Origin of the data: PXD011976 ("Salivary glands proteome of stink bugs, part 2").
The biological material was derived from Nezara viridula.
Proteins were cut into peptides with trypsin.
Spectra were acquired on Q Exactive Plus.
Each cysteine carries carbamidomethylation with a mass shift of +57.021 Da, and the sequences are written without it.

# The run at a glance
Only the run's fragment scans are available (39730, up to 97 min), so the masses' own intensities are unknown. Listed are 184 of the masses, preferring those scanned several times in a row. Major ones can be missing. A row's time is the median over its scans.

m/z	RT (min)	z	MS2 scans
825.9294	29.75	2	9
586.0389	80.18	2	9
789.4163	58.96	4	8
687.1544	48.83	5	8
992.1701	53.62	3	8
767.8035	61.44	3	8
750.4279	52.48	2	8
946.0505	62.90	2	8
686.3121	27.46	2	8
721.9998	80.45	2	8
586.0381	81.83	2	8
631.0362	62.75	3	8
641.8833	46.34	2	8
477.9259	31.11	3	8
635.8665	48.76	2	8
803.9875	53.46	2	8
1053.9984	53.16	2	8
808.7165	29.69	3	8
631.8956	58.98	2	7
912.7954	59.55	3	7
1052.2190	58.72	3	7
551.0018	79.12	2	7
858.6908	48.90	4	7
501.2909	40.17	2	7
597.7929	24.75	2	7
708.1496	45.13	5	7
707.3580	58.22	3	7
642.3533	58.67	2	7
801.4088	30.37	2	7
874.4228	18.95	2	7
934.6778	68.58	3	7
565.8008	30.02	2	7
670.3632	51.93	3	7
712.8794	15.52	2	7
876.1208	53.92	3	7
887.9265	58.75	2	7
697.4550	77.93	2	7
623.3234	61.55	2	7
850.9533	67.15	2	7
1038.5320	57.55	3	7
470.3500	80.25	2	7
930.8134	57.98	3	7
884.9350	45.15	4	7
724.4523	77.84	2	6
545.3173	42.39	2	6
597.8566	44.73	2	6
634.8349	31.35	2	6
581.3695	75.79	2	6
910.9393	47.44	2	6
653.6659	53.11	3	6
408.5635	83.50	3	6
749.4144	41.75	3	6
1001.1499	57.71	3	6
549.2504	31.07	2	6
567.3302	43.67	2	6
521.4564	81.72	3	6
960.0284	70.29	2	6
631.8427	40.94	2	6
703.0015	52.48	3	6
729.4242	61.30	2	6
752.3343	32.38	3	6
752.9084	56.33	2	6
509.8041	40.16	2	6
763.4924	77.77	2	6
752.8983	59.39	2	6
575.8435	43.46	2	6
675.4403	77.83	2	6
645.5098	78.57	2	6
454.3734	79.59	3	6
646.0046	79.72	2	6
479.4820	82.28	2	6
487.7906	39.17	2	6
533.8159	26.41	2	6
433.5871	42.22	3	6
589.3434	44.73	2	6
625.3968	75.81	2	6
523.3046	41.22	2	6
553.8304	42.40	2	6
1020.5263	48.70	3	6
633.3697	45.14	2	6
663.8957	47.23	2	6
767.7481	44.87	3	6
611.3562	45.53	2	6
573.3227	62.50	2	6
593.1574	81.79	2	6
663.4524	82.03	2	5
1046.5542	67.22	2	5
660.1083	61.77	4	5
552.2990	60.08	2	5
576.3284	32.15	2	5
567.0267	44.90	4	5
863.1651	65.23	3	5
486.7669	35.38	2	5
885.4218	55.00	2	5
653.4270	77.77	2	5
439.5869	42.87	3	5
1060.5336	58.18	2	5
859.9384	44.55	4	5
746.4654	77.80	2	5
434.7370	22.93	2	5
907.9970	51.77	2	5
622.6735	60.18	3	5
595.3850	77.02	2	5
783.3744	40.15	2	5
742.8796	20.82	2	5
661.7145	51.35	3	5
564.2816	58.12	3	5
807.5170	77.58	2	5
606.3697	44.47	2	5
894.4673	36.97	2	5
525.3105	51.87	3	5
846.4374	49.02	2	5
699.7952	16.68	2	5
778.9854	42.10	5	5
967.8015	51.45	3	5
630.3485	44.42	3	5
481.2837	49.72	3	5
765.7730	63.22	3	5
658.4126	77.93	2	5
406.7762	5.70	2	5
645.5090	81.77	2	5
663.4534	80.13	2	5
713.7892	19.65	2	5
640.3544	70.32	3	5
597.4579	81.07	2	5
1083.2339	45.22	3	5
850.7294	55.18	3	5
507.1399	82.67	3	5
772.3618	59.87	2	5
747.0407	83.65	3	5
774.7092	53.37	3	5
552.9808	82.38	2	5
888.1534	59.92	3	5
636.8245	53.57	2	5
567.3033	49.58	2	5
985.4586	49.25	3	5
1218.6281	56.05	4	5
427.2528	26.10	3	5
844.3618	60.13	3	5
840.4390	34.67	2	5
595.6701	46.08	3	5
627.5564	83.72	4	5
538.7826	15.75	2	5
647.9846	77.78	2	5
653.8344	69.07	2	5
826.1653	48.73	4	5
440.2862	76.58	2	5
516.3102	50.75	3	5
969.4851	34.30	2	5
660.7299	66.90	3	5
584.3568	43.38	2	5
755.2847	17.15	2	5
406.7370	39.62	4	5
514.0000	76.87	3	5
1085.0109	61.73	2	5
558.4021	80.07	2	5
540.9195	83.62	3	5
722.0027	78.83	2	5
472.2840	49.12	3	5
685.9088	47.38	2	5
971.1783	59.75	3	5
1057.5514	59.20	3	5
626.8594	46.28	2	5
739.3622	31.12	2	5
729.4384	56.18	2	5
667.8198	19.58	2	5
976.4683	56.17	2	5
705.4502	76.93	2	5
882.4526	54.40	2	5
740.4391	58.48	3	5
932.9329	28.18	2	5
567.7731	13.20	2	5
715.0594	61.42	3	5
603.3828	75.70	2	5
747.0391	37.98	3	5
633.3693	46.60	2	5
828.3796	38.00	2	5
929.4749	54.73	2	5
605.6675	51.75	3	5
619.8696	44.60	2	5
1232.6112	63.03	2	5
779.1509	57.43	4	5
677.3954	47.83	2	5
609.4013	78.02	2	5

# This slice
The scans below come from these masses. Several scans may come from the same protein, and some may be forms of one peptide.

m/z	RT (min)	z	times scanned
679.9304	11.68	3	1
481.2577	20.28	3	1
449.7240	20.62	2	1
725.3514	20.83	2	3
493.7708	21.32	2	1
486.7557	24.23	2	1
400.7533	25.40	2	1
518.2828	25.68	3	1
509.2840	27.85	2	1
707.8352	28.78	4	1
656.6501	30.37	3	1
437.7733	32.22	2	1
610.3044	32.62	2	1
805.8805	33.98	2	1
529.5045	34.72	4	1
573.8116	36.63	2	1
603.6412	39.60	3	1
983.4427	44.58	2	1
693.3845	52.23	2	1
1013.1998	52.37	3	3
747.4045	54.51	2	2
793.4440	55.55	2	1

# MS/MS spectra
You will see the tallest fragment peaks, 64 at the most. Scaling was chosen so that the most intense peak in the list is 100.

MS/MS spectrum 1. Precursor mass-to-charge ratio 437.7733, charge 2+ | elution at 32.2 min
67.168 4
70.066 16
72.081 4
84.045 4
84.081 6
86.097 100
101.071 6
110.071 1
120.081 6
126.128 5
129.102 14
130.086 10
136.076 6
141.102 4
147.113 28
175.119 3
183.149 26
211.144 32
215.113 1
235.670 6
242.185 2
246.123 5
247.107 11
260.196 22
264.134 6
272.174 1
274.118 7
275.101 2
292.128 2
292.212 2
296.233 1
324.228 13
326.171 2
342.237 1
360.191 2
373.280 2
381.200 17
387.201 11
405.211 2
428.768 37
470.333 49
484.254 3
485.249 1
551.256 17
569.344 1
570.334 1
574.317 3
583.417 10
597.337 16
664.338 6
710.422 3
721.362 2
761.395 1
Ranking:
* QYLPIIK - secure
Protein: Phenylalanine--tRNA ligase beta subunit (NEZAVI_LOCUS14094, A0A9P0HQ38)
Interpreted peaks:
- 70.066: immonium P
- 84.045: immonium Q-NH3
- 84.081: immonium K-NH3
- 86.097: immonium L/I
- 101.071: a1
- 129.102: y1-H2O
- 130.086: y1-NH3
- 136.076: immonium Y
- 147.113: y1
- 183.149: int LP-CO
- 211.144: int LP
- 235.670: y4^2
- 242.185: y2-H2O
- 260.196: y2
- 264.134: a2
- 274.118: b2-H2O
- 275.101: b2-NH3
- 292.128: b2
- 292.212: y5^2
- 324.228: int LPI
- 373.280: y3
- 387.201: b3-H2O
- 405.211: b3
- 428.768: precursor-H2O^2
- 470.333: y4
- 484.254: b4-H2O
- 583.417: y5
- 597.337: b5-H2O
- 710.422: b6-H2O

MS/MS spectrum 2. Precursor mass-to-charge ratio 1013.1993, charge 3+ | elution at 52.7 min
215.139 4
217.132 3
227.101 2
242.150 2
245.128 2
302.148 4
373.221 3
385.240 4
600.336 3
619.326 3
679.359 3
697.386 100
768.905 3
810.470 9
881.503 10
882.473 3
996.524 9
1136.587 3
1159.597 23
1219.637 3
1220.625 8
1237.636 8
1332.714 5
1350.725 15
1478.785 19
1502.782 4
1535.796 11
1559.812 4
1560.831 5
Ranking:
* TLVAIGTHDLDTIQGPFVYDALPPDQIK - probable
Protein: Phenylalanine--tRNA ligase beta subunit (NEZAVI_LOCUS14094, A0A9P0HQ38)
Interpreted peaks:
- 215.139: b2
- 217.132: int PF-CO
- 242.150: int IQ
- 245.128: int PF
- 302.148: int GPF
- 385.240: b4
- 600.336: y5
- 619.326: b12^2
- 697.386: y6
- 810.470: y7
- 881.503: y8
- 996.524: y9
- 1136.587: b11
- 1159.597: y10
- 1219.637: b23^2
- 1237.636: b12
- 1332.714: b13-H2O
- 1350.725: b13
- 1478.785: b14
- 1502.782: y13
- 1535.796: b15
- 1559.812: y14

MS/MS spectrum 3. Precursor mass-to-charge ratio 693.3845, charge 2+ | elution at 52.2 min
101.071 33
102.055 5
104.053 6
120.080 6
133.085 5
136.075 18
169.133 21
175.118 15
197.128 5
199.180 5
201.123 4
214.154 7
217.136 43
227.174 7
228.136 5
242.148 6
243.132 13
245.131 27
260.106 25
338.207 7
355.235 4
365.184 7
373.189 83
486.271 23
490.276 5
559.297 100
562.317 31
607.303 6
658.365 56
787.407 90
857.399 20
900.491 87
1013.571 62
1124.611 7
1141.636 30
Ranking:
* IMQLLEVPWTR - secure
Protein: Phenylalanine--tRNA ligase beta subunit (NEZAVI_LOCUS14094, A0A9P0HQ38)
Interpreted peaks:
- 101.071: immonium Q
- 102.055: immonium E
- 104.053: immonium M
- 169.133: int VP-CO
- 175.118: y1
- 197.128: int VP
- 199.180: int LL-CO
- 214.154: int QL-CO
- 217.136: a2
- 227.174: int LL
- 242.148: int QL
- 243.132: int LE
- 245.131: b2
- 260.106: int MQ
- 355.235: int QLL
- 373.189: b3
- 486.271: b4
- 559.297: y4
- 562.317: y9-H2O^2
- 658.365: y5
- 787.407: y6
- 900.491: y7
- 1013.571: y8
- 1124.611: y9-NH3
- 1141.636: y9

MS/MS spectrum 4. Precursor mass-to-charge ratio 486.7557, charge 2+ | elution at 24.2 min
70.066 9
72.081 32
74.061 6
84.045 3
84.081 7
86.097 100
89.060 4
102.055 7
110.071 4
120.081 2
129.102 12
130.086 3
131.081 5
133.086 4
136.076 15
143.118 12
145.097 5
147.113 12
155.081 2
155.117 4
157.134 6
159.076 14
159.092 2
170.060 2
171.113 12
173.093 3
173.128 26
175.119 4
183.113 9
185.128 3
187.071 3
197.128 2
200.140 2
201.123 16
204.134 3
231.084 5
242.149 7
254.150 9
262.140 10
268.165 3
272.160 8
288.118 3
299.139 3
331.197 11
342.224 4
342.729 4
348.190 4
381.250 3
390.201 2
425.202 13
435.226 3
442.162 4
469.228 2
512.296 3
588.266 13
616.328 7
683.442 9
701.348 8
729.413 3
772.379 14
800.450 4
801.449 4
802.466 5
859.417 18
Ranking:
* LSALYYDK - secure
Protein: Phenylalanine--tRNA ligase beta subunit (NEZAVI_LOCUS14094, A0A9P0HQ38)
Interpreted peaks:
- 84.081: immonium K-NH3
- 86.097: immonium L/I
- 129.102: y1-H2O
- 130.086: y1-NH3
- 131.081: int SA-CO
- 136.076: immonium Y
- 147.113: y1
- 157.134: int AL-CO
- 159.076: int SA
- 173.128: a2
- 183.113: b2-H2O
- 185.128: int AL
- 201.123: b2
- 254.150: b3-H2O
- 262.140: y2
- 272.160: b3
- 348.190: int ALY
- 425.202: y3
- 435.226: int SALY
- 442.162: int YYD
- 588.266: y4
- 701.348: y5
- 772.379: y6
- 859.417: y7

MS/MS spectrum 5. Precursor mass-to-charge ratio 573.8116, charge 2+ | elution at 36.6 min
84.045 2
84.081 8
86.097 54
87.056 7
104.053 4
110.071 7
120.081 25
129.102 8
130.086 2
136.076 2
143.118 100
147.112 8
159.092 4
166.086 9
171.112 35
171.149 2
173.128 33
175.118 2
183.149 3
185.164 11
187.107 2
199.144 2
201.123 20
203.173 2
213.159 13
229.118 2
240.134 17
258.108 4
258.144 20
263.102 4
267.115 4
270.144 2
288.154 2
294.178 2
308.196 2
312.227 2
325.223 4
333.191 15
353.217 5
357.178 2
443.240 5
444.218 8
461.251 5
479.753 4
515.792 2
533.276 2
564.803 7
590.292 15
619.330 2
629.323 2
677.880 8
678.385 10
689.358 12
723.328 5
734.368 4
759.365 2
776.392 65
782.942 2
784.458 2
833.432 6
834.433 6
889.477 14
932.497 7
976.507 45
Ranking:
* GISLSVEQWK - secure
Protein: Transcriptional coactivator p15 (PC4) C-terminal domain-containing protein (NEZAVI_LOCUS11912, A0A9P0HK94)
Interpreted peaks:
- 84.045: immonium E-H2O
- 84.081: immonium K-NH3
- 86.097: immonium L/I
- 129.102: y1-H2O
- 130.086: y1-NH3
- 143.118: a2
- 147.112: y1
- 159.092: immonium W
- 171.112: b2
- 173.128: int IS-CO
- 187.107: int SV
- 201.123: int IS
- 229.118: int VE
- 240.134: b3-H2O
- 258.108: int EQ
- 258.144: b3
- 270.144: int SLS-H2O
- 288.154: int SLS
- 333.191: y2
- 353.217: b4-H2O
- 357.178: int VEQ
- 443.240: y3-H2O
- 444.218: y3-NH3
- 461.251: y3
- 479.753: y8-H2O^2
- 564.803: precursor-H2O^2
- 590.292: y4
- 689.358: y5
- 759.365: y6-NH3
- 776.392: y6
- 889.477: y7
- 976.507: y8

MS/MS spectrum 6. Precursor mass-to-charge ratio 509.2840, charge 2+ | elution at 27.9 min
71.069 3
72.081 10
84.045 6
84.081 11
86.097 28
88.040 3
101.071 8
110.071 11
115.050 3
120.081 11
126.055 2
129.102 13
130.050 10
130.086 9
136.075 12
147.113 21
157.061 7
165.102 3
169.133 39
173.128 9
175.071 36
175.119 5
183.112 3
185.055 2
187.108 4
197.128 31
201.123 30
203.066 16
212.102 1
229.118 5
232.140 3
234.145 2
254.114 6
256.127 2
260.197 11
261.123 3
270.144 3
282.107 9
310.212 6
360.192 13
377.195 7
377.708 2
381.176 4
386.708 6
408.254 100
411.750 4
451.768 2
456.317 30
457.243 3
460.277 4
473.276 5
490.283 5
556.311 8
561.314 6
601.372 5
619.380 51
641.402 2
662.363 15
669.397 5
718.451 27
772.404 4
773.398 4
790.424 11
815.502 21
Ranking:
* DSPVYPVIK - secure
Protein: Phenylalanine--tRNA ligase beta subunit (NEZAVI_LOCUS14094, A0A9P0HQ38)
Interpreted peaks:
- 72.081: immonium V
- 84.081: immonium K-NH3
- 86.097: immonium L/I
- 88.040: a1
- 129.102: y1-H2O
- 130.086: y1-NH3
- 136.075: immonium Y
- 147.113: y1
- 169.133: int PV-CO
- 175.071: a2
- 185.055: b2-H2O
- 197.128: int PV
- 203.066: b2
- 260.197: y2
- 261.123: int YP
- 282.107: b3-H2O
- 310.212: int PVI
- 360.192: int PVY
- 381.176: b4-H2O
- 408.254: y7^2
- 451.768: y8^2
- 456.317: y4
- 457.243: int PVYP
- 473.276: int YPVI
- 556.311: int PVYPV
- 619.380: y5
- 669.397: int PVYPVI
- 718.451: y6
- 815.502: y7

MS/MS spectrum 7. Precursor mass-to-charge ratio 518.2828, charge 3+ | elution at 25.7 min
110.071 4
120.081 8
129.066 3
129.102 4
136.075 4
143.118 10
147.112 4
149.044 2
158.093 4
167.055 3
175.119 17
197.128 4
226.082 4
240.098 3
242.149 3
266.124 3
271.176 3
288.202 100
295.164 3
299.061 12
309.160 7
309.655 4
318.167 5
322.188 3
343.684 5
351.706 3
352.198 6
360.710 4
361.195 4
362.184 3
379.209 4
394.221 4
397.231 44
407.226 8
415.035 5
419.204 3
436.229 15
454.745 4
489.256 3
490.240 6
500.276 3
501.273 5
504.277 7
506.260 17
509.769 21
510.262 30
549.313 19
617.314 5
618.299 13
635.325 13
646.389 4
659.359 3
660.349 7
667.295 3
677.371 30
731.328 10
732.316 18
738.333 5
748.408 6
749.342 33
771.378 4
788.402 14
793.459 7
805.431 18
Ranking:
* QIHQQIQQLNFR - secure
Protein: Ras GTPase-activating protein-binding protein 2 (NEZAVI_LOCUS15270, A0A9P0HTX2)
Interpreted peaks:
- 110.071: immonium H
- 120.081: immonium F
- 158.093: y1-NH3
- 175.119: y1
- 242.149: b2
- 309.160: b5-H2O^2
- 309.655: b5-NH3^2
- 318.167: b5^2
- 322.188: y2
- 361.195: b3-H2O
- 362.184: b3-NH3
- 379.209: b3
- 419.204: y3-NH3
- 436.229: y3
- 489.256: b4-H2O
- 490.240: b4-NH3
- 549.313: y4
- 617.314: b5-H2O
- 618.299: b5-NH3
- 635.325: b5
- 660.349: y5-NH3
- 677.371: y5
- 748.408: b6
- 788.402: y6-NH3
- 805.431: y6

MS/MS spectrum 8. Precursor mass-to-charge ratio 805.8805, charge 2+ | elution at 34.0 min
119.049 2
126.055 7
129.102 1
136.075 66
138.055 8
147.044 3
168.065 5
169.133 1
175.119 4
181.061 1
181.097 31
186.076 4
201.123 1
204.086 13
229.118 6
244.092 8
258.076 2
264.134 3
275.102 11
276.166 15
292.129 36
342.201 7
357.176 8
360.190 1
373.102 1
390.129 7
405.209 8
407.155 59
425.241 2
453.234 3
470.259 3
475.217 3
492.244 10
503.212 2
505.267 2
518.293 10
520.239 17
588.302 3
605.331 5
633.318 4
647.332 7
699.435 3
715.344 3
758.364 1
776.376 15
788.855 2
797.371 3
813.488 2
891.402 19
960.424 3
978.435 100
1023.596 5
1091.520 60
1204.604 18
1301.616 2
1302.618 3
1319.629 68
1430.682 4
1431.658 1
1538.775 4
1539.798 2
Ranking:
* YQDLLSDEELETR - secure
Protein: Ras GTPase-activating protein-binding protein 2 (NEZAVI_LOCUS15270, A0A9P0HTX2)
Interpreted peaks:
- 136.075: immonium Y
- 175.119: y1
- 201.123: int LS
- 229.118: int DL
- 244.092: int QD
- 264.134: a2
- 275.102: b2-NH3
- 276.166: y2
- 292.129: b2
- 342.201: int DLL
- 357.176: int QDL
- 390.129: b3-NH3
- 405.209: y3
- 407.155: b3
- 470.259: int QDLL
- 492.244: a4
- 503.212: b4-NH3
- 518.293: y4
- 520.239: b4
- 605.331: a5
- 633.318: b5
- 647.332: y5
- 715.344: y12-H2O^2
- 758.364: y6-H2O
- 776.376: y6
- 797.371: precursor-NH3^2
- 891.402: y7
- 960.424: y8-H2O
- 978.435: y8
- 1091.520: y9
- 1204.604: y10
- 1301.616: y11-H2O
- 1302.618: y11-H2O+i
- 1319.629: y11

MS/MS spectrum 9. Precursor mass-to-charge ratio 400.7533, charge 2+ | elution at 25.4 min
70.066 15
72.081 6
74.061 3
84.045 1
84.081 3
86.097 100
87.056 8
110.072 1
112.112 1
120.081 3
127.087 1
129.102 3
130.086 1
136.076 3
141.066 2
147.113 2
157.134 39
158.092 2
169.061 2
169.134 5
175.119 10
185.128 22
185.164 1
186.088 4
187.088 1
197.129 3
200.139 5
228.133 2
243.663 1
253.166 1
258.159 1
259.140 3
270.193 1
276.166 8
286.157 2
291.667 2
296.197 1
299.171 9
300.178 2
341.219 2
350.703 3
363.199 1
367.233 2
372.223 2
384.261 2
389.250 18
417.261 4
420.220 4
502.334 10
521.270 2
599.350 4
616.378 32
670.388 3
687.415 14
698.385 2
Ranking:
* LANLLTR - secure
Protein: Phenylalanine--tRNA ligase beta subunit (NEZAVI_LOCUS14094, A0A9P0HQ38)
Interpreted peaks:
- 74.061: immonium T
- 86.097: immonium L/I
- 87.056: immonium N
- 157.134: a2
- 158.092: y1-NH3
- 175.119: y1
- 185.128: b2
- 186.088: int AN
- 200.139: int NL-CO
- 228.133: int NL
- 258.159: y2-H2O
- 259.140: y2-NH3
- 276.166: y2
- 299.171: b3
- 300.178: y5-NH3^2
- 341.219: int NLL
- 372.223: y3-NH3
- 389.250: y3
- 502.334: y4
- 599.350: y5-NH3
- 616.378: y5
- 670.388: y6-NH3
- 687.415: y6

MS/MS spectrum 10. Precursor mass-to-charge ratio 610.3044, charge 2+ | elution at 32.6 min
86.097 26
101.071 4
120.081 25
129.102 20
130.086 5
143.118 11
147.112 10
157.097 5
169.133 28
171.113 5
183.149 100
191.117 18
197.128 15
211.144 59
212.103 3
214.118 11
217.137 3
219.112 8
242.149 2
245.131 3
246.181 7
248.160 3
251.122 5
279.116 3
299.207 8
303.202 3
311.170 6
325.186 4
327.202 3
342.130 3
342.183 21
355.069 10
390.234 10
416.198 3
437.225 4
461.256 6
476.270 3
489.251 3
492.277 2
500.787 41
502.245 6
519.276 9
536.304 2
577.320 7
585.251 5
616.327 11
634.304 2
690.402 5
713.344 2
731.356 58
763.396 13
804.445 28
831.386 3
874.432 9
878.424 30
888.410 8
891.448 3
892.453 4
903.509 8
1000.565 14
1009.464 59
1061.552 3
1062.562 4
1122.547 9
Ranking:
* PIMFPDESGVK - secure
Protein: Ras GTPase-activating protein-binding protein 2 (NEZAVI_LOCUS15270, A0A9P0HTX2)
Interpreted peaks:
- 86.097: immonium L/I
- 120.081: immonium F
- 129.102: y1-H2O
- 130.086: y1-NH3
- 147.112: y1
- 157.097: int GV
- 183.149: a2
- 211.144: b2
- 217.137: int IM-CO
- 245.131: int IM
- 246.181: y2
- 251.122: int MF-CO
- 279.116: int MF
- 303.202: y3
- 342.130: int PDE
- 342.183: b3
- 390.234: y4
- 461.256: a4
- 489.251: b4
- 502.245: y5-NH3
- 519.276: y5
- 585.251: int PDESGV
- 634.304: y6
- 713.344: y7-H2O
- 731.356: y7
- 878.424: y8
- 1009.464: y9
- 1122.547: y10

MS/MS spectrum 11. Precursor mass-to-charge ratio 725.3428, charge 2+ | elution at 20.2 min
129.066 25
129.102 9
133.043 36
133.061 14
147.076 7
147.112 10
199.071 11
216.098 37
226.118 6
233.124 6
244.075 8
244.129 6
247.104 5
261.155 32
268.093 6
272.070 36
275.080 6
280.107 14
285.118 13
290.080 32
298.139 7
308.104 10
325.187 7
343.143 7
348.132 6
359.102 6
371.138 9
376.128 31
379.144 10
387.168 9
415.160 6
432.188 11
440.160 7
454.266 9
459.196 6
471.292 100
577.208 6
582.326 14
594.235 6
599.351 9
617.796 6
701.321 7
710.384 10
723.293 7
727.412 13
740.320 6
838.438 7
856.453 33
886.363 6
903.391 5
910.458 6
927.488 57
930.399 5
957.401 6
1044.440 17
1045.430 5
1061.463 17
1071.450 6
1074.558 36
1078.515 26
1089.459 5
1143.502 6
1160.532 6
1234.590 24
Ranking:
* TNCFAEQQPLNK - secure
Protein: Phenylalanine--tRNA ligase beta subunit (NEZAVI_LOCUS14094, A0A9P0HQ38)
Interpreted peaks:
- 129.102: y1-H2O
- 133.043: immonium C(cam)
- 147.112: y1
- 199.071: b2-NH3
- 216.098: b2
- 226.118: int QP
- 244.129: y2-NH3
- 261.155: y2
- 275.080: int NC
- 308.104: int CF
- 325.187: int PLN
- 348.132: a3
- 359.102: b3-NH3
- 376.128: b3
- 379.144: int CFA
- 454.266: y4-NH3
- 471.292: y4
- 577.208: b5-NH3
- 582.326: y5-NH3
- 594.235: b5
- 599.351: y5
- 617.796: y10^2
- 710.384: y6-NH3
- 727.412: y6
- 838.438: y7-H2O
- 856.453: y7
- 910.458: y8-NH3
- 927.488: y8
- 1074.558: y9
- 1234.590: y10

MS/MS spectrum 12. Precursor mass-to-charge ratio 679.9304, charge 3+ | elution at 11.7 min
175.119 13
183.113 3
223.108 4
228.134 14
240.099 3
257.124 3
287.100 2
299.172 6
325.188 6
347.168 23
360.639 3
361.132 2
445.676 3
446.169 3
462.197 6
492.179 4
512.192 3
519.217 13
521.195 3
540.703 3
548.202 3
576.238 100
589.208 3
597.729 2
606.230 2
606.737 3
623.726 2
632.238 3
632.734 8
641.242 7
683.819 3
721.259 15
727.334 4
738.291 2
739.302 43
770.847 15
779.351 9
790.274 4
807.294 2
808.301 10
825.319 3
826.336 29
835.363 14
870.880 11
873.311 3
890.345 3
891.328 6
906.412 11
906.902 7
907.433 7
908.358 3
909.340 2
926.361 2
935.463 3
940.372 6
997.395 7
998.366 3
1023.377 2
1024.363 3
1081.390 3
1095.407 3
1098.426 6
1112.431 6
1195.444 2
Ranking:
* QQNHDDSTN(+0.98)GNSYGGDGDR - secure
Protein: Ras GTPase-activating protein-binding protein 2 (NEZAVI_LOCUS15270, A0A9P0HTX2)
Interpreted peaks:
- 175.119: y1
- 240.099: b2-NH3
- 257.124: b2
- 287.100: int N(+0.98)GN
- 347.168: y3
- 360.639: b6-H2O^2
- 361.132: b6-NH3^2
- 462.197: y4
- 512.192: b9-H2O^2
- 519.217: y5
- 521.195: b9^2
- 540.703: b10-H2O^2
- 548.202: y11-NH3^2
- 576.238: y6
- 597.729: b11-H2O^2
- 606.230: b5-NH3
- 606.737: b11^2
- 641.242: b12-H2O^2
- 721.259: b6-NH3
- 738.291: b6
- 739.302: y7
- 807.294: b7-H2O
- 808.301: b7-NH3
- 825.319: b7
- 826.336: y8
- 891.328: y17^2
- 908.358: b8-H2O
- 909.340: b8-NH3
- 926.361: b8
- 940.372: y9
- 997.395: y10
- 1023.377: b9-H2O
- 1024.363: b9-NH3
- 1081.390: b10-NH3
- 1095.407: y11-NH3
- 1098.426: b10
- 1112.431: y11
- 1195.444: b11-NH3

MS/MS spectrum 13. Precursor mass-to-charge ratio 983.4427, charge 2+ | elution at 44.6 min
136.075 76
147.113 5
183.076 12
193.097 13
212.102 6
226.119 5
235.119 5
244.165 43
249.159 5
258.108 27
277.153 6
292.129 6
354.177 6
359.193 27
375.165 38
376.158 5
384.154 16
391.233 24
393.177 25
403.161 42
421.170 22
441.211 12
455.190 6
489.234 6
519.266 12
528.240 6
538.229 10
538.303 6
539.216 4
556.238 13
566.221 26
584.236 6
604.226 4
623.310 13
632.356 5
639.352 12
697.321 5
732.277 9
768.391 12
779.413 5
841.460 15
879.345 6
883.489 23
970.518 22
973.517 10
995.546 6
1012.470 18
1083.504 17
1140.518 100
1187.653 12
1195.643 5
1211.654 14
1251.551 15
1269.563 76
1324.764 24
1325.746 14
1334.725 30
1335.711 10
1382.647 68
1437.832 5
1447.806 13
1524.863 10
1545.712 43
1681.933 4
Ranking:
* EAGYYLEGAEDETFFPK - secure
Protein: Phenylalanine--tRNA ligase beta subunit (NEZAVI_LOCUS14094, A0A9P0HQ38)
Interpreted peaks:
- 136.075: immonium Y
- 147.113: y1
- 183.076: b2-H2O
- 244.165: y2
- 249.159: int YL-CO
- 258.108: b3
- 277.153: int YL
- 292.129: int AGY
- 384.154: int GYY
- 391.233: y3
- 393.177: a4
- 403.161: b4-H2O
- 421.170: b4
- 455.190: int AGYY
- 538.303: y4
- 556.238: a5
- 566.221: b5-H2O
- 584.236: b5
- 639.352: y5
- 697.321: b6
- 768.391: y6
- 1012.470: y8
- 1083.504: y9
- 1140.518: y10
- 1251.551: y11-H2O
- 1269.563: y11
- 1382.647: y12
- 1545.712: y13

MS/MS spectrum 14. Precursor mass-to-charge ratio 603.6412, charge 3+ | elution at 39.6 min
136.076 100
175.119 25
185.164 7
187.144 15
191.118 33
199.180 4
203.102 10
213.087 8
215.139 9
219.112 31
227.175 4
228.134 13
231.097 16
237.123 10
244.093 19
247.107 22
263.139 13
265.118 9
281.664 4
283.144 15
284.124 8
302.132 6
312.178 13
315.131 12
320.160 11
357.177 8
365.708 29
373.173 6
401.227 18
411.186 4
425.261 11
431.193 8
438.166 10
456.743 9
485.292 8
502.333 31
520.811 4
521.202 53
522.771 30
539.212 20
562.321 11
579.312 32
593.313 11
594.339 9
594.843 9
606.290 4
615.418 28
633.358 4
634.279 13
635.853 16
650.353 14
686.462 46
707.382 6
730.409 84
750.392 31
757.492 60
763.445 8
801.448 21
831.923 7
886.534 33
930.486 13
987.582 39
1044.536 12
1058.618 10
Ranking:
* (-17.03)-QYYTLLNEAPAHLHR - secure
Protein: Ras GTPase-activating protein-binding protein 2 (NEZAVI_LOCUS15270, A0A9P0HTX2)
Interpreted peaks:
- 136.076: immonium Y
- 175.119: y1
- 187.144: int TL-CO
- 199.180: int LL-CO
- 215.139: int TL
- 227.175: int LL
- 228.134: int LN
- 237.123: int YT-CO
- 244.093: int NE
- 247.107: a2
- 265.118: int YT
- 281.664: y4^2
- 312.178: y2
- 315.131: int NEA
- 357.177: int LNE
- 365.708: y6^2
- 401.227: y7^2
- 425.261: y3
- 438.166: b3
- 456.743: y8-H2O^2
- 521.202: b4-H2O
- 522.771: y9^2
- 539.212: b4
- 562.321: y4
- 579.312: y10^2
- 633.358: y5
- 635.853: y11^2
- 730.409: y6
- 801.448: y7
- 930.486: y8
- 1044.536: y9
Further peaks fit a co-eluting peptide: FATEAAITILR [z=2] - b2 219.112, b3 320.160, y4 502.333, y5 615.418, y7 757.492, y8 886.534, y9 987.582, y10 1058.618

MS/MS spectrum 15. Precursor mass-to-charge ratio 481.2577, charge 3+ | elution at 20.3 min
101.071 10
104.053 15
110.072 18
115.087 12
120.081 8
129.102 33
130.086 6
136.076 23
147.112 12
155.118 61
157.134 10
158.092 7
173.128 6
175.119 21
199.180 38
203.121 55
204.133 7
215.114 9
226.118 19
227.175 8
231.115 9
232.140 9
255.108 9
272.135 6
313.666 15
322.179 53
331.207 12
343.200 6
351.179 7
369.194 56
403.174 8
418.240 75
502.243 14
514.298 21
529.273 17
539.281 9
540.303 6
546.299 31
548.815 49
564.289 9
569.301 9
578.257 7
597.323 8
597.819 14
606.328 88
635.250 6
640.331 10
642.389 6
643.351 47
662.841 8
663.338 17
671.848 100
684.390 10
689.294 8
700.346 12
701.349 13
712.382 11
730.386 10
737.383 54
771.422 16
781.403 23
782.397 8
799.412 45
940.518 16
Ranking:
* VMDRPLSPQSVGR - secure
Protein: Ras GTPase-activating protein-binding protein 2 (NEZAVI_LOCUS15270, A0A9P0HTX2)
Interpreted peaks:
- 101.071: immonium Q
- 104.053: immonium M
- 158.092: y1-NH3
- 175.119: y1
- 203.121: a2
- 215.114: y2-NH3
- 226.118: int PQ
- 231.115: b2
- 232.140: y2
- 272.135: int DR
- 313.666: y6-NH3^2
- 322.179: y6^2
- 331.207: y3
- 403.174: int MDR
- 418.240: y4
- 502.243: b4
- 529.273: y5-NH3
- 540.303: y10-NH3^2
- 546.299: y5
- 548.815: y10^2
- 597.323: y11-H2O^2
- 597.819: y11-NH3^2
- 606.328: y11^2
- 643.351: y6
- 662.841: y12-H2O^2
- 663.338: y12-NH3^2
- 671.848: y12^2
- 684.390: a6
- 712.382: b6
- 730.386: y7
- 771.422: a7
- 781.403: b7-H2O
- 799.412: b7
- 940.518: y9

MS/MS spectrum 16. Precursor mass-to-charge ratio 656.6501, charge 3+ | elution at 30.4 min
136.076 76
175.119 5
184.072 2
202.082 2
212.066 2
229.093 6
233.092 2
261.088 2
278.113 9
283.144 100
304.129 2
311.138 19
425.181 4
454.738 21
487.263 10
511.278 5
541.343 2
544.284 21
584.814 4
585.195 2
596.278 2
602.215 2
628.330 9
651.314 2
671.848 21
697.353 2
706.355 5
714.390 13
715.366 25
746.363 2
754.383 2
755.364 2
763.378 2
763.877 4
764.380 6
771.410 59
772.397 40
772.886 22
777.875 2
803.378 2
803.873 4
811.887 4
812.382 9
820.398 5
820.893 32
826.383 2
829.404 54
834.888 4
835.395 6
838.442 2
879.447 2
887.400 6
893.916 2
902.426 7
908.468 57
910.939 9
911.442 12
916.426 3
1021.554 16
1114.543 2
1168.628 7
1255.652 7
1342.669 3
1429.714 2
Ranking:
* FYNNSSSFIHGGLGPTNR - secure
Protein: Ras GTPase-activating protein-binding protein 2 (NEZAVI_LOCUS15270, A0A9P0HTX2)
Interpreted peaks:
- 136.076: immonium Y
- 175.119: y1
- 184.072: int NS-H2O
- 202.082: int NS
- 229.093: int NN
- 278.113: int YN
- 283.144: a2
- 311.138: b2
- 425.181: b3
- 454.738: y9^2
- 487.263: y4
- 511.278: y10^2
- 544.284: y5
- 584.814: y11^2
- 628.330: y12^2
- 671.848: y13^2
- 706.355: y14-H2O^2
- 714.390: y7
- 715.366: y14^2
- 754.383: y8-NH3
- 763.378: y15-H2O^2
- 763.877: y15-NH3^2
- 764.380: y15-NH3^2+i
- 771.410: y8
- 820.398: y16-H2O^2
- 820.893: y16-NH3^2
- 829.404: y16^2
- 902.426: y17-NH3^2
- 908.468: y9
- 910.939: y17^2
- 911.442: y17^2+i
- 1021.554: y10
- 1168.628: y11
- 1255.652: y12
- 1429.714: y14

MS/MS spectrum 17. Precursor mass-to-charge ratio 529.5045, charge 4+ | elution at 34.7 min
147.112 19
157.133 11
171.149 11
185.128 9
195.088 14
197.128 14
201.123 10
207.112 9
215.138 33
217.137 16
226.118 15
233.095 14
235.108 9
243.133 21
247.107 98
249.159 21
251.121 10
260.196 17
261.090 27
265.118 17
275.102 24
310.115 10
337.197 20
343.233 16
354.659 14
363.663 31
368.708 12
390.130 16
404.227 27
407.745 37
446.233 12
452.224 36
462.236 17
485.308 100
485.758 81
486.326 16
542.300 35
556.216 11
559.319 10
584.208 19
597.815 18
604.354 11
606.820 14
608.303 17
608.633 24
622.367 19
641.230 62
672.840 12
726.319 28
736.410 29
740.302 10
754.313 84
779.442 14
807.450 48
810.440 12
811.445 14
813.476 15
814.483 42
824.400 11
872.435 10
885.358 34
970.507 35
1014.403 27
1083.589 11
Ranking:
* EYDGHGIMELYANHPQLK - secure
Protein: Phenylalanine--tRNA ligase beta subunit (NEZAVI_LOCUS14094, A0A9P0HQ38)
Interpreted peaks:
- 147.112: y1
- 195.088: int GH
- 207.112: int YA-CO
- 215.138: int EL-CO
- 226.118: int PQ
- 233.095: int ME-CO
- 235.108: int YA
- 243.133: int EL
- 260.196: y2
- 261.090: int ME
- 265.118: a2
- 275.102: b2-H2O
- 310.115: int DGH
- 368.708: y6^2
- 390.130: b3-H2O
- 404.227: y7^2
- 462.236: int LYAN
- 485.308: y4
- 485.758: y8^2
- 542.300: y9^2
- 584.208: b5-H2O
- 597.815: y10-H2O^2
- 606.820: y10^2
- 608.303: y16^3
- 608.633: y16^3+i
- 622.367: y5
- 641.230: b6-H2O
- 736.410: y6
- 754.313: b7-H2O
- 807.450: y7
- 885.358: b8-H2O
- 970.507: y8
- 1014.403: b9-H2O
- 1083.589: y9

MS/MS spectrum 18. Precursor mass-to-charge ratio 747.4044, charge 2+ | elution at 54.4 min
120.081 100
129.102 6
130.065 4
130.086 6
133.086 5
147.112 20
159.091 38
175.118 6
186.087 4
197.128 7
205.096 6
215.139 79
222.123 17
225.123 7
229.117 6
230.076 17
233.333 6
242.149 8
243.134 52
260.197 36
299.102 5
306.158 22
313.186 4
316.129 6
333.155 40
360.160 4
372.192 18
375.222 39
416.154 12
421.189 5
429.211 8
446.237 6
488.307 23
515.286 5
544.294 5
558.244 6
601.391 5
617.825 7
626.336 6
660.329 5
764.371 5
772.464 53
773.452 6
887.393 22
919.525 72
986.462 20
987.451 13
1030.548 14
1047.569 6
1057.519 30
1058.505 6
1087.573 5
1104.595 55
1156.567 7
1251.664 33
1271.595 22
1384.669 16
Ranking:
* ELFGQFGNIIDLK - secure
Protein: Ras GTPase-activating protein-binding protein 2 (NEZAVI_LOCUS15270, A0A9P0HTX2)
Interpreted peaks:
- 120.081: immonium F
- 129.102: y1-H2O
- 130.086: y1-NH3
- 147.112: y1
- 186.087: int GQ
- 205.096: int FG
- 215.139: a2
- 225.123: b2-H2O
- 229.117: int ID
- 243.134: b2
- 260.197: y2
- 333.155: int FGQ
- 372.192: b3-H2O
- 375.222: y3
- 429.211: b4-H2O
- 446.237: int LFGQ
- 488.307: y4
- 515.286: y9-H2O^2
- 544.294: y10-NH3^2
- 601.391: y5
- 617.825: y11-NH3^2
- 626.336: y11^2
- 772.464: y7
- 919.525: y8
- 1030.548: y9-NH3
- 1047.569: y9
- 1087.573: y10-NH3
- 1104.595: y10
- 1251.664: y11

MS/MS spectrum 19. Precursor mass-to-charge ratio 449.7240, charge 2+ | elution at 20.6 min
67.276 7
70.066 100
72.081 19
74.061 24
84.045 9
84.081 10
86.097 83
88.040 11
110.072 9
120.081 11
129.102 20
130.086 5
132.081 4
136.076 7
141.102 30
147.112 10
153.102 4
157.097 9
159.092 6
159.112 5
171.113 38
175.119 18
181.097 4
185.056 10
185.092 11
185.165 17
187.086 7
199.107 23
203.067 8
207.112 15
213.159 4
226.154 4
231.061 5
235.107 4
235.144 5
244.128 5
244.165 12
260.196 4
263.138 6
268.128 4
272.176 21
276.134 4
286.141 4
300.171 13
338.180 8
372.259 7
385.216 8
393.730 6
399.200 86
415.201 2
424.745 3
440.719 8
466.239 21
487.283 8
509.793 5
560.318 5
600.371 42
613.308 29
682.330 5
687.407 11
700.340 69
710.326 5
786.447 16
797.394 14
Ranking:
* TPSFQYR - secure
Protein: Phenylalanine--tRNA ligase beta subunit (NEZAVI_LOCUS14094, A0A9P0HQ38)
Interpreted peaks:
- 70.066: immonium P
- 74.061: a1
- 84.045: immonium Q-NH3
- 120.081: immonium F
- 136.076: immonium Y
- 157.097: int PS-CO
- 171.113: a2
- 175.119: y1
- 181.097: b2-H2O
- 185.092: int PS
- 199.107: b2
- 207.112: int SF-CO
- 235.107: int SF
- 268.128: b3-H2O
- 276.134: int FQ
- 286.141: b3
- 338.180: y2
- 399.200: y6^2
- 415.201: b4-H2O
- 440.719: precursor-H2O^2
- 466.239: y3
- 613.308: y4
- 682.330: y5-H2O
- 700.340: y5
- 797.394: y6

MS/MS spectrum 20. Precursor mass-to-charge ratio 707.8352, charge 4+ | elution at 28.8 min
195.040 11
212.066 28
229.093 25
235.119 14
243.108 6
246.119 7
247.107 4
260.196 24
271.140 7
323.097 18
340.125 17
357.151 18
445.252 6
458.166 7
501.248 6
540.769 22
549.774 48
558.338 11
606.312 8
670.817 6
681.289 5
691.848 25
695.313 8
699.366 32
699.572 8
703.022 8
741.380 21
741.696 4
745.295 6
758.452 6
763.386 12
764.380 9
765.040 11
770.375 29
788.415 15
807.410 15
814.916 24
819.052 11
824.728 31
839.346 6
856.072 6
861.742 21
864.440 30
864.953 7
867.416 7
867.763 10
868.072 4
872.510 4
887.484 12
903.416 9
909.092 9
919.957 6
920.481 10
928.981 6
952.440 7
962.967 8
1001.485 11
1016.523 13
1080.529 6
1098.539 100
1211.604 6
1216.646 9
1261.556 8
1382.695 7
Ranking:
* NNQYSDNHQVFVGNIPHTASESELK - secure
Protein: Ras GTPase-activating protein-binding protein 2 (NEZAVI_LOCUS15270, A0A9P0HTX2)
Interpreted peaks:
- 212.066: b2-NH3
- 229.093: b2
- 235.119: int PH
- 243.108: int NQ
- 260.196: y2
- 271.140: int VGN
- 340.125: b3-NH3
- 357.151: b3
- 501.248: y9^2
- 540.769: y10-H2O^2
- 549.774: y10^2
- 606.312: y11^2
- 691.848: y13^2
- 703.022: y19^3
- 741.380: y14^2
- 763.386: y7
- 770.375: y21^3
- 814.916: y15^2
- 824.728: y22^3
- 867.416: y23^3
- 919.957: y17-NH3^2
- 1001.485: y9
- 1080.529: y10-H2O
- 1098.539: y10
- 1382.695: y13
Further peaks fit a co-eluting peptide: QASIEVAELEAQK [z=2] - b7 699.366, y7 788.415, y8 887.484, y9 1016.523, y11 1216.646

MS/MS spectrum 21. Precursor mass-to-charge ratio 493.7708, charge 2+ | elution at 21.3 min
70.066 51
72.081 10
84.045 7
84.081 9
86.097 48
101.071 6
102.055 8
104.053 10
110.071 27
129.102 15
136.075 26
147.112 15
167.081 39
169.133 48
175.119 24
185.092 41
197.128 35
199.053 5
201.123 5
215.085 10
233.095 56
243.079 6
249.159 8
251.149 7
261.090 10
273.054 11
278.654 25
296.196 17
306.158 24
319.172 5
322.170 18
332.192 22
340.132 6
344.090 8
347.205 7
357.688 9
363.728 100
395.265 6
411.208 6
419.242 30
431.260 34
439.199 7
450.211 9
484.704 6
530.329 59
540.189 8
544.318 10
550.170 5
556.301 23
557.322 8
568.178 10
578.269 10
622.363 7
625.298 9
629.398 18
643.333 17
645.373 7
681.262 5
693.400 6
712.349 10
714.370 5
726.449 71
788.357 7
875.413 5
Ranking:
* EMPVVVGQK - secure
Protein: Ras GTPase-activating protein-binding protein 2 (NEZAVI_LOCUS15270, A0A9P0HTX2)
Interpreted peaks:
- 70.066: immonium P
- 72.081: immonium V
- 84.045: immonium E-H2O
- 84.081: immonium K-NH3
- 101.071: immonium Q
- 102.055: a1
- 104.053: immonium M
- 129.102: y1-H2O
- 147.112: y1
- 169.133: int PV-CO
- 197.128: int PV
- 233.095: a2
- 243.079: b2-H2O
- 261.090: b2
- 296.196: int PVV
- 332.192: y3
- 340.132: b3-H2O
- 363.728: y7^2
- 395.265: int PVVV
- 431.260: y4
- 439.199: b4-H2O
- 530.329: y5
- 629.398: y6
- 726.449: y7

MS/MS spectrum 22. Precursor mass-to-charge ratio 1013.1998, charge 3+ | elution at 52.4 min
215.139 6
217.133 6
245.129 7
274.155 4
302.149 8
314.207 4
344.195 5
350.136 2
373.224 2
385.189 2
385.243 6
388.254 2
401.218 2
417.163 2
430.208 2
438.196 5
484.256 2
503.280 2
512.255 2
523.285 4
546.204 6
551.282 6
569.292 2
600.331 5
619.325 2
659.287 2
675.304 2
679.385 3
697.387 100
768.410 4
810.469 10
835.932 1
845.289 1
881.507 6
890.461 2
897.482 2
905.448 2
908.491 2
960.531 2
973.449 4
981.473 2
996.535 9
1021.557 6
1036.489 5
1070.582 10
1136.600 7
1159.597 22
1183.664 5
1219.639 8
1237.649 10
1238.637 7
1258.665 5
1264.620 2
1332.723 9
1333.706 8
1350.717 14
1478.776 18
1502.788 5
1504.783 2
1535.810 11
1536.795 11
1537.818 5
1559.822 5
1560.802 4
Same precursor as scan 2 and at about the same time. The peaks in common include that scan's y5, y6, y7, y8, y9, y10, y13 and y14.
Ranking:
* TLVAIGTHDLDTIQGPFVYDALPPDQIK - secure
Protein: Phenylalanine--tRNA ligase beta subunit (NEZAVI_LOCUS14094, A0A9P0HQ38)
Interpreted peaks:
- 215.139: b2
- 217.133: int PF-CO
- 245.129: int PF
- 302.149: int GPF
- 314.207: b3
- 344.195: int PFV
- 350.136: int YDA
- 385.243: b4
- 388.254: y3
- 401.218: int GPFV
- 430.208: int QGPF
- 438.196: int PPDQ
- 503.280: y4
- 551.282: int PPDQI
- 600.331: y5
- 619.325: b12^2
- 679.385: y6-H2O
- 697.387: y6
- 768.410: b15^2
- 810.469: y7
- 835.932: y15-NH3^2
- 881.507: y8
- 890.461: b17^2
- 908.491: b9
- 996.535: y9
- 1021.557: b10
- 1136.600: b11
- 1159.597: y10
- 1219.639: b23^2
- 1237.649: b12
- 1258.665: y11
- 1332.723: b13-H2O
- 1350.717: b13
- 1478.776: b14
- 1502.788: y13
- 1535.810: b15
- 1559.822: y14

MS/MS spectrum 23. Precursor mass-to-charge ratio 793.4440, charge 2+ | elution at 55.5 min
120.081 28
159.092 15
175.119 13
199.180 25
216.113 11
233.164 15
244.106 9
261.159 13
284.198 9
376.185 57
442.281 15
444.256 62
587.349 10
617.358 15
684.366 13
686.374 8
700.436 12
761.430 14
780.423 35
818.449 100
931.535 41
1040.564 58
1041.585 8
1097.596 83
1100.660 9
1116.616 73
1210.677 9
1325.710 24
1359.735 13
Ranking: no confident match
Part of the spectrum fits: LFDLGPNEIGELIR [z=2] - y1 175.119, b2 261.159, b3 376.185, y5 587.349, y6 700.436, y10 1097.596, y11 1210.677, y12 1325.710

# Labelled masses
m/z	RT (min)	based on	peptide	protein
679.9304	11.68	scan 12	QQNHDDSTN(+0.98)GNSYGGDGDR	Ras GTPase-activating protein-binding protein 2 (A0A9P0HTX2)
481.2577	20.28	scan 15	VMDRPLSPQSVGR	Ras GTPase-activating protein-binding protein 2 (A0A9P0HTX2)
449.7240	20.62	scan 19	TPSFQYR	Phenylalanine--tRNA ligase beta subunit (A0A9P0HQ38)
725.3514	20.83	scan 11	TNCFAEQQPLNK	Phenylalanine--tRNA ligase beta subunit (A0A9P0HQ38)
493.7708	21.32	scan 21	EMPVVVGQK	Ras GTPase-activating protein-binding protein 2 (A0A9P0HTX2)
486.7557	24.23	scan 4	LSALYYDK	Phenylalanine--tRNA ligase beta subunit (A0A9P0HQ38)
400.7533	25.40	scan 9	LANLLTR	Phenylalanine--tRNA ligase beta subunit (A0A9P0HQ38)
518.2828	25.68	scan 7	QIHQQIQQLNFR	Ras GTPase-activating protein-binding protein 2 (A0A9P0HTX2)
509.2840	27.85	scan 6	DSPVYPVIK	Phenylalanine--tRNA ligase beta subunit (A0A9P0HQ38)
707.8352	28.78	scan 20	NNQYSDNHQVFVGNIPHTASESELK	Ras GTPase-activating protein-binding protein 2 (A0A9P0HTX2)
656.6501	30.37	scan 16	FYNNSSSFIHGGLGPTNR	Ras GTPase-activating protein-binding protein 2 (A0A9P0HTX2)
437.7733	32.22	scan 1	QYLPIIK	Phenylalanine--tRNA ligase beta subunit (A0A9P0HQ38)
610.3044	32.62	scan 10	PIMFPDESGVK	Ras GTPase-activating protein-binding protein 2 (A0A9P0HTX2)
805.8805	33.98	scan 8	YQDLLSDEELETR	Ras GTPase-activating protein-binding protein 2 (A0A9P0HTX2)
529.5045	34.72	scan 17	EYDGHGIMELYANHPQLK	Phenylalanine--tRNA ligase beta subunit (A0A9P0HQ38)
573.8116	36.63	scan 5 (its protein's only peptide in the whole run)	GISLSVEQWK	Transcriptional coactivator p15 (PC4) C-terminal domain-containing protein (A0A9P0HK94) (rests on one peptide)
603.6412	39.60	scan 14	(-17.03)-QYYTLLNEAPAHLHR	Ras GTPase-activating protein-binding protein 2 (A0A9P0HTX2)
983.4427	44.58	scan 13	EAGYYLEGAEDETFFPK	Phenylalanine--tRNA ligase beta subunit (A0A9P0HQ38)
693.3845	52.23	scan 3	IMQLLEVPWTR	Phenylalanine--tRNA ligase beta subunit (A0A9P0HQ38)
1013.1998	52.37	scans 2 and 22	TLVAIGTHDLDTIQGPFVYDALPPDQIK	Phenylalanine--tRNA ligase beta subunit (A0A9P0HQ38)
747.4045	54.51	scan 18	ELFGQFGNIIDLK	Ras GTPase-activating protein-binding protein 2 (A0A9P0HTX2)
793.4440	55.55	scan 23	unknown	-

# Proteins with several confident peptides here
- Scans 1, 2, 3, 4, 6, 9, 11, 13, 17, 19 and 22: 10 peptides of Phenylalanine--tRNA ligase beta subunit (NEZAVI_LOCUS14094, A0A9P0HQ38). These scans cover residues 157-184, 193-226, 301-307, 329-335, 385-396, 498-505 and 519-546 of its 589 residues.
- Scans 7, 8, 10, 12, 14, 15, 16, 18, 20 and 21: 10 peptides of Ras GTPase-activating protein-binding protein 2 (NEZAVI_LOCUS15270, A0A9P0HTX2). These scans cover residues 2-14, 19-72, 132-144, 344-362, 365-402 and 439-449 of its 503 residues.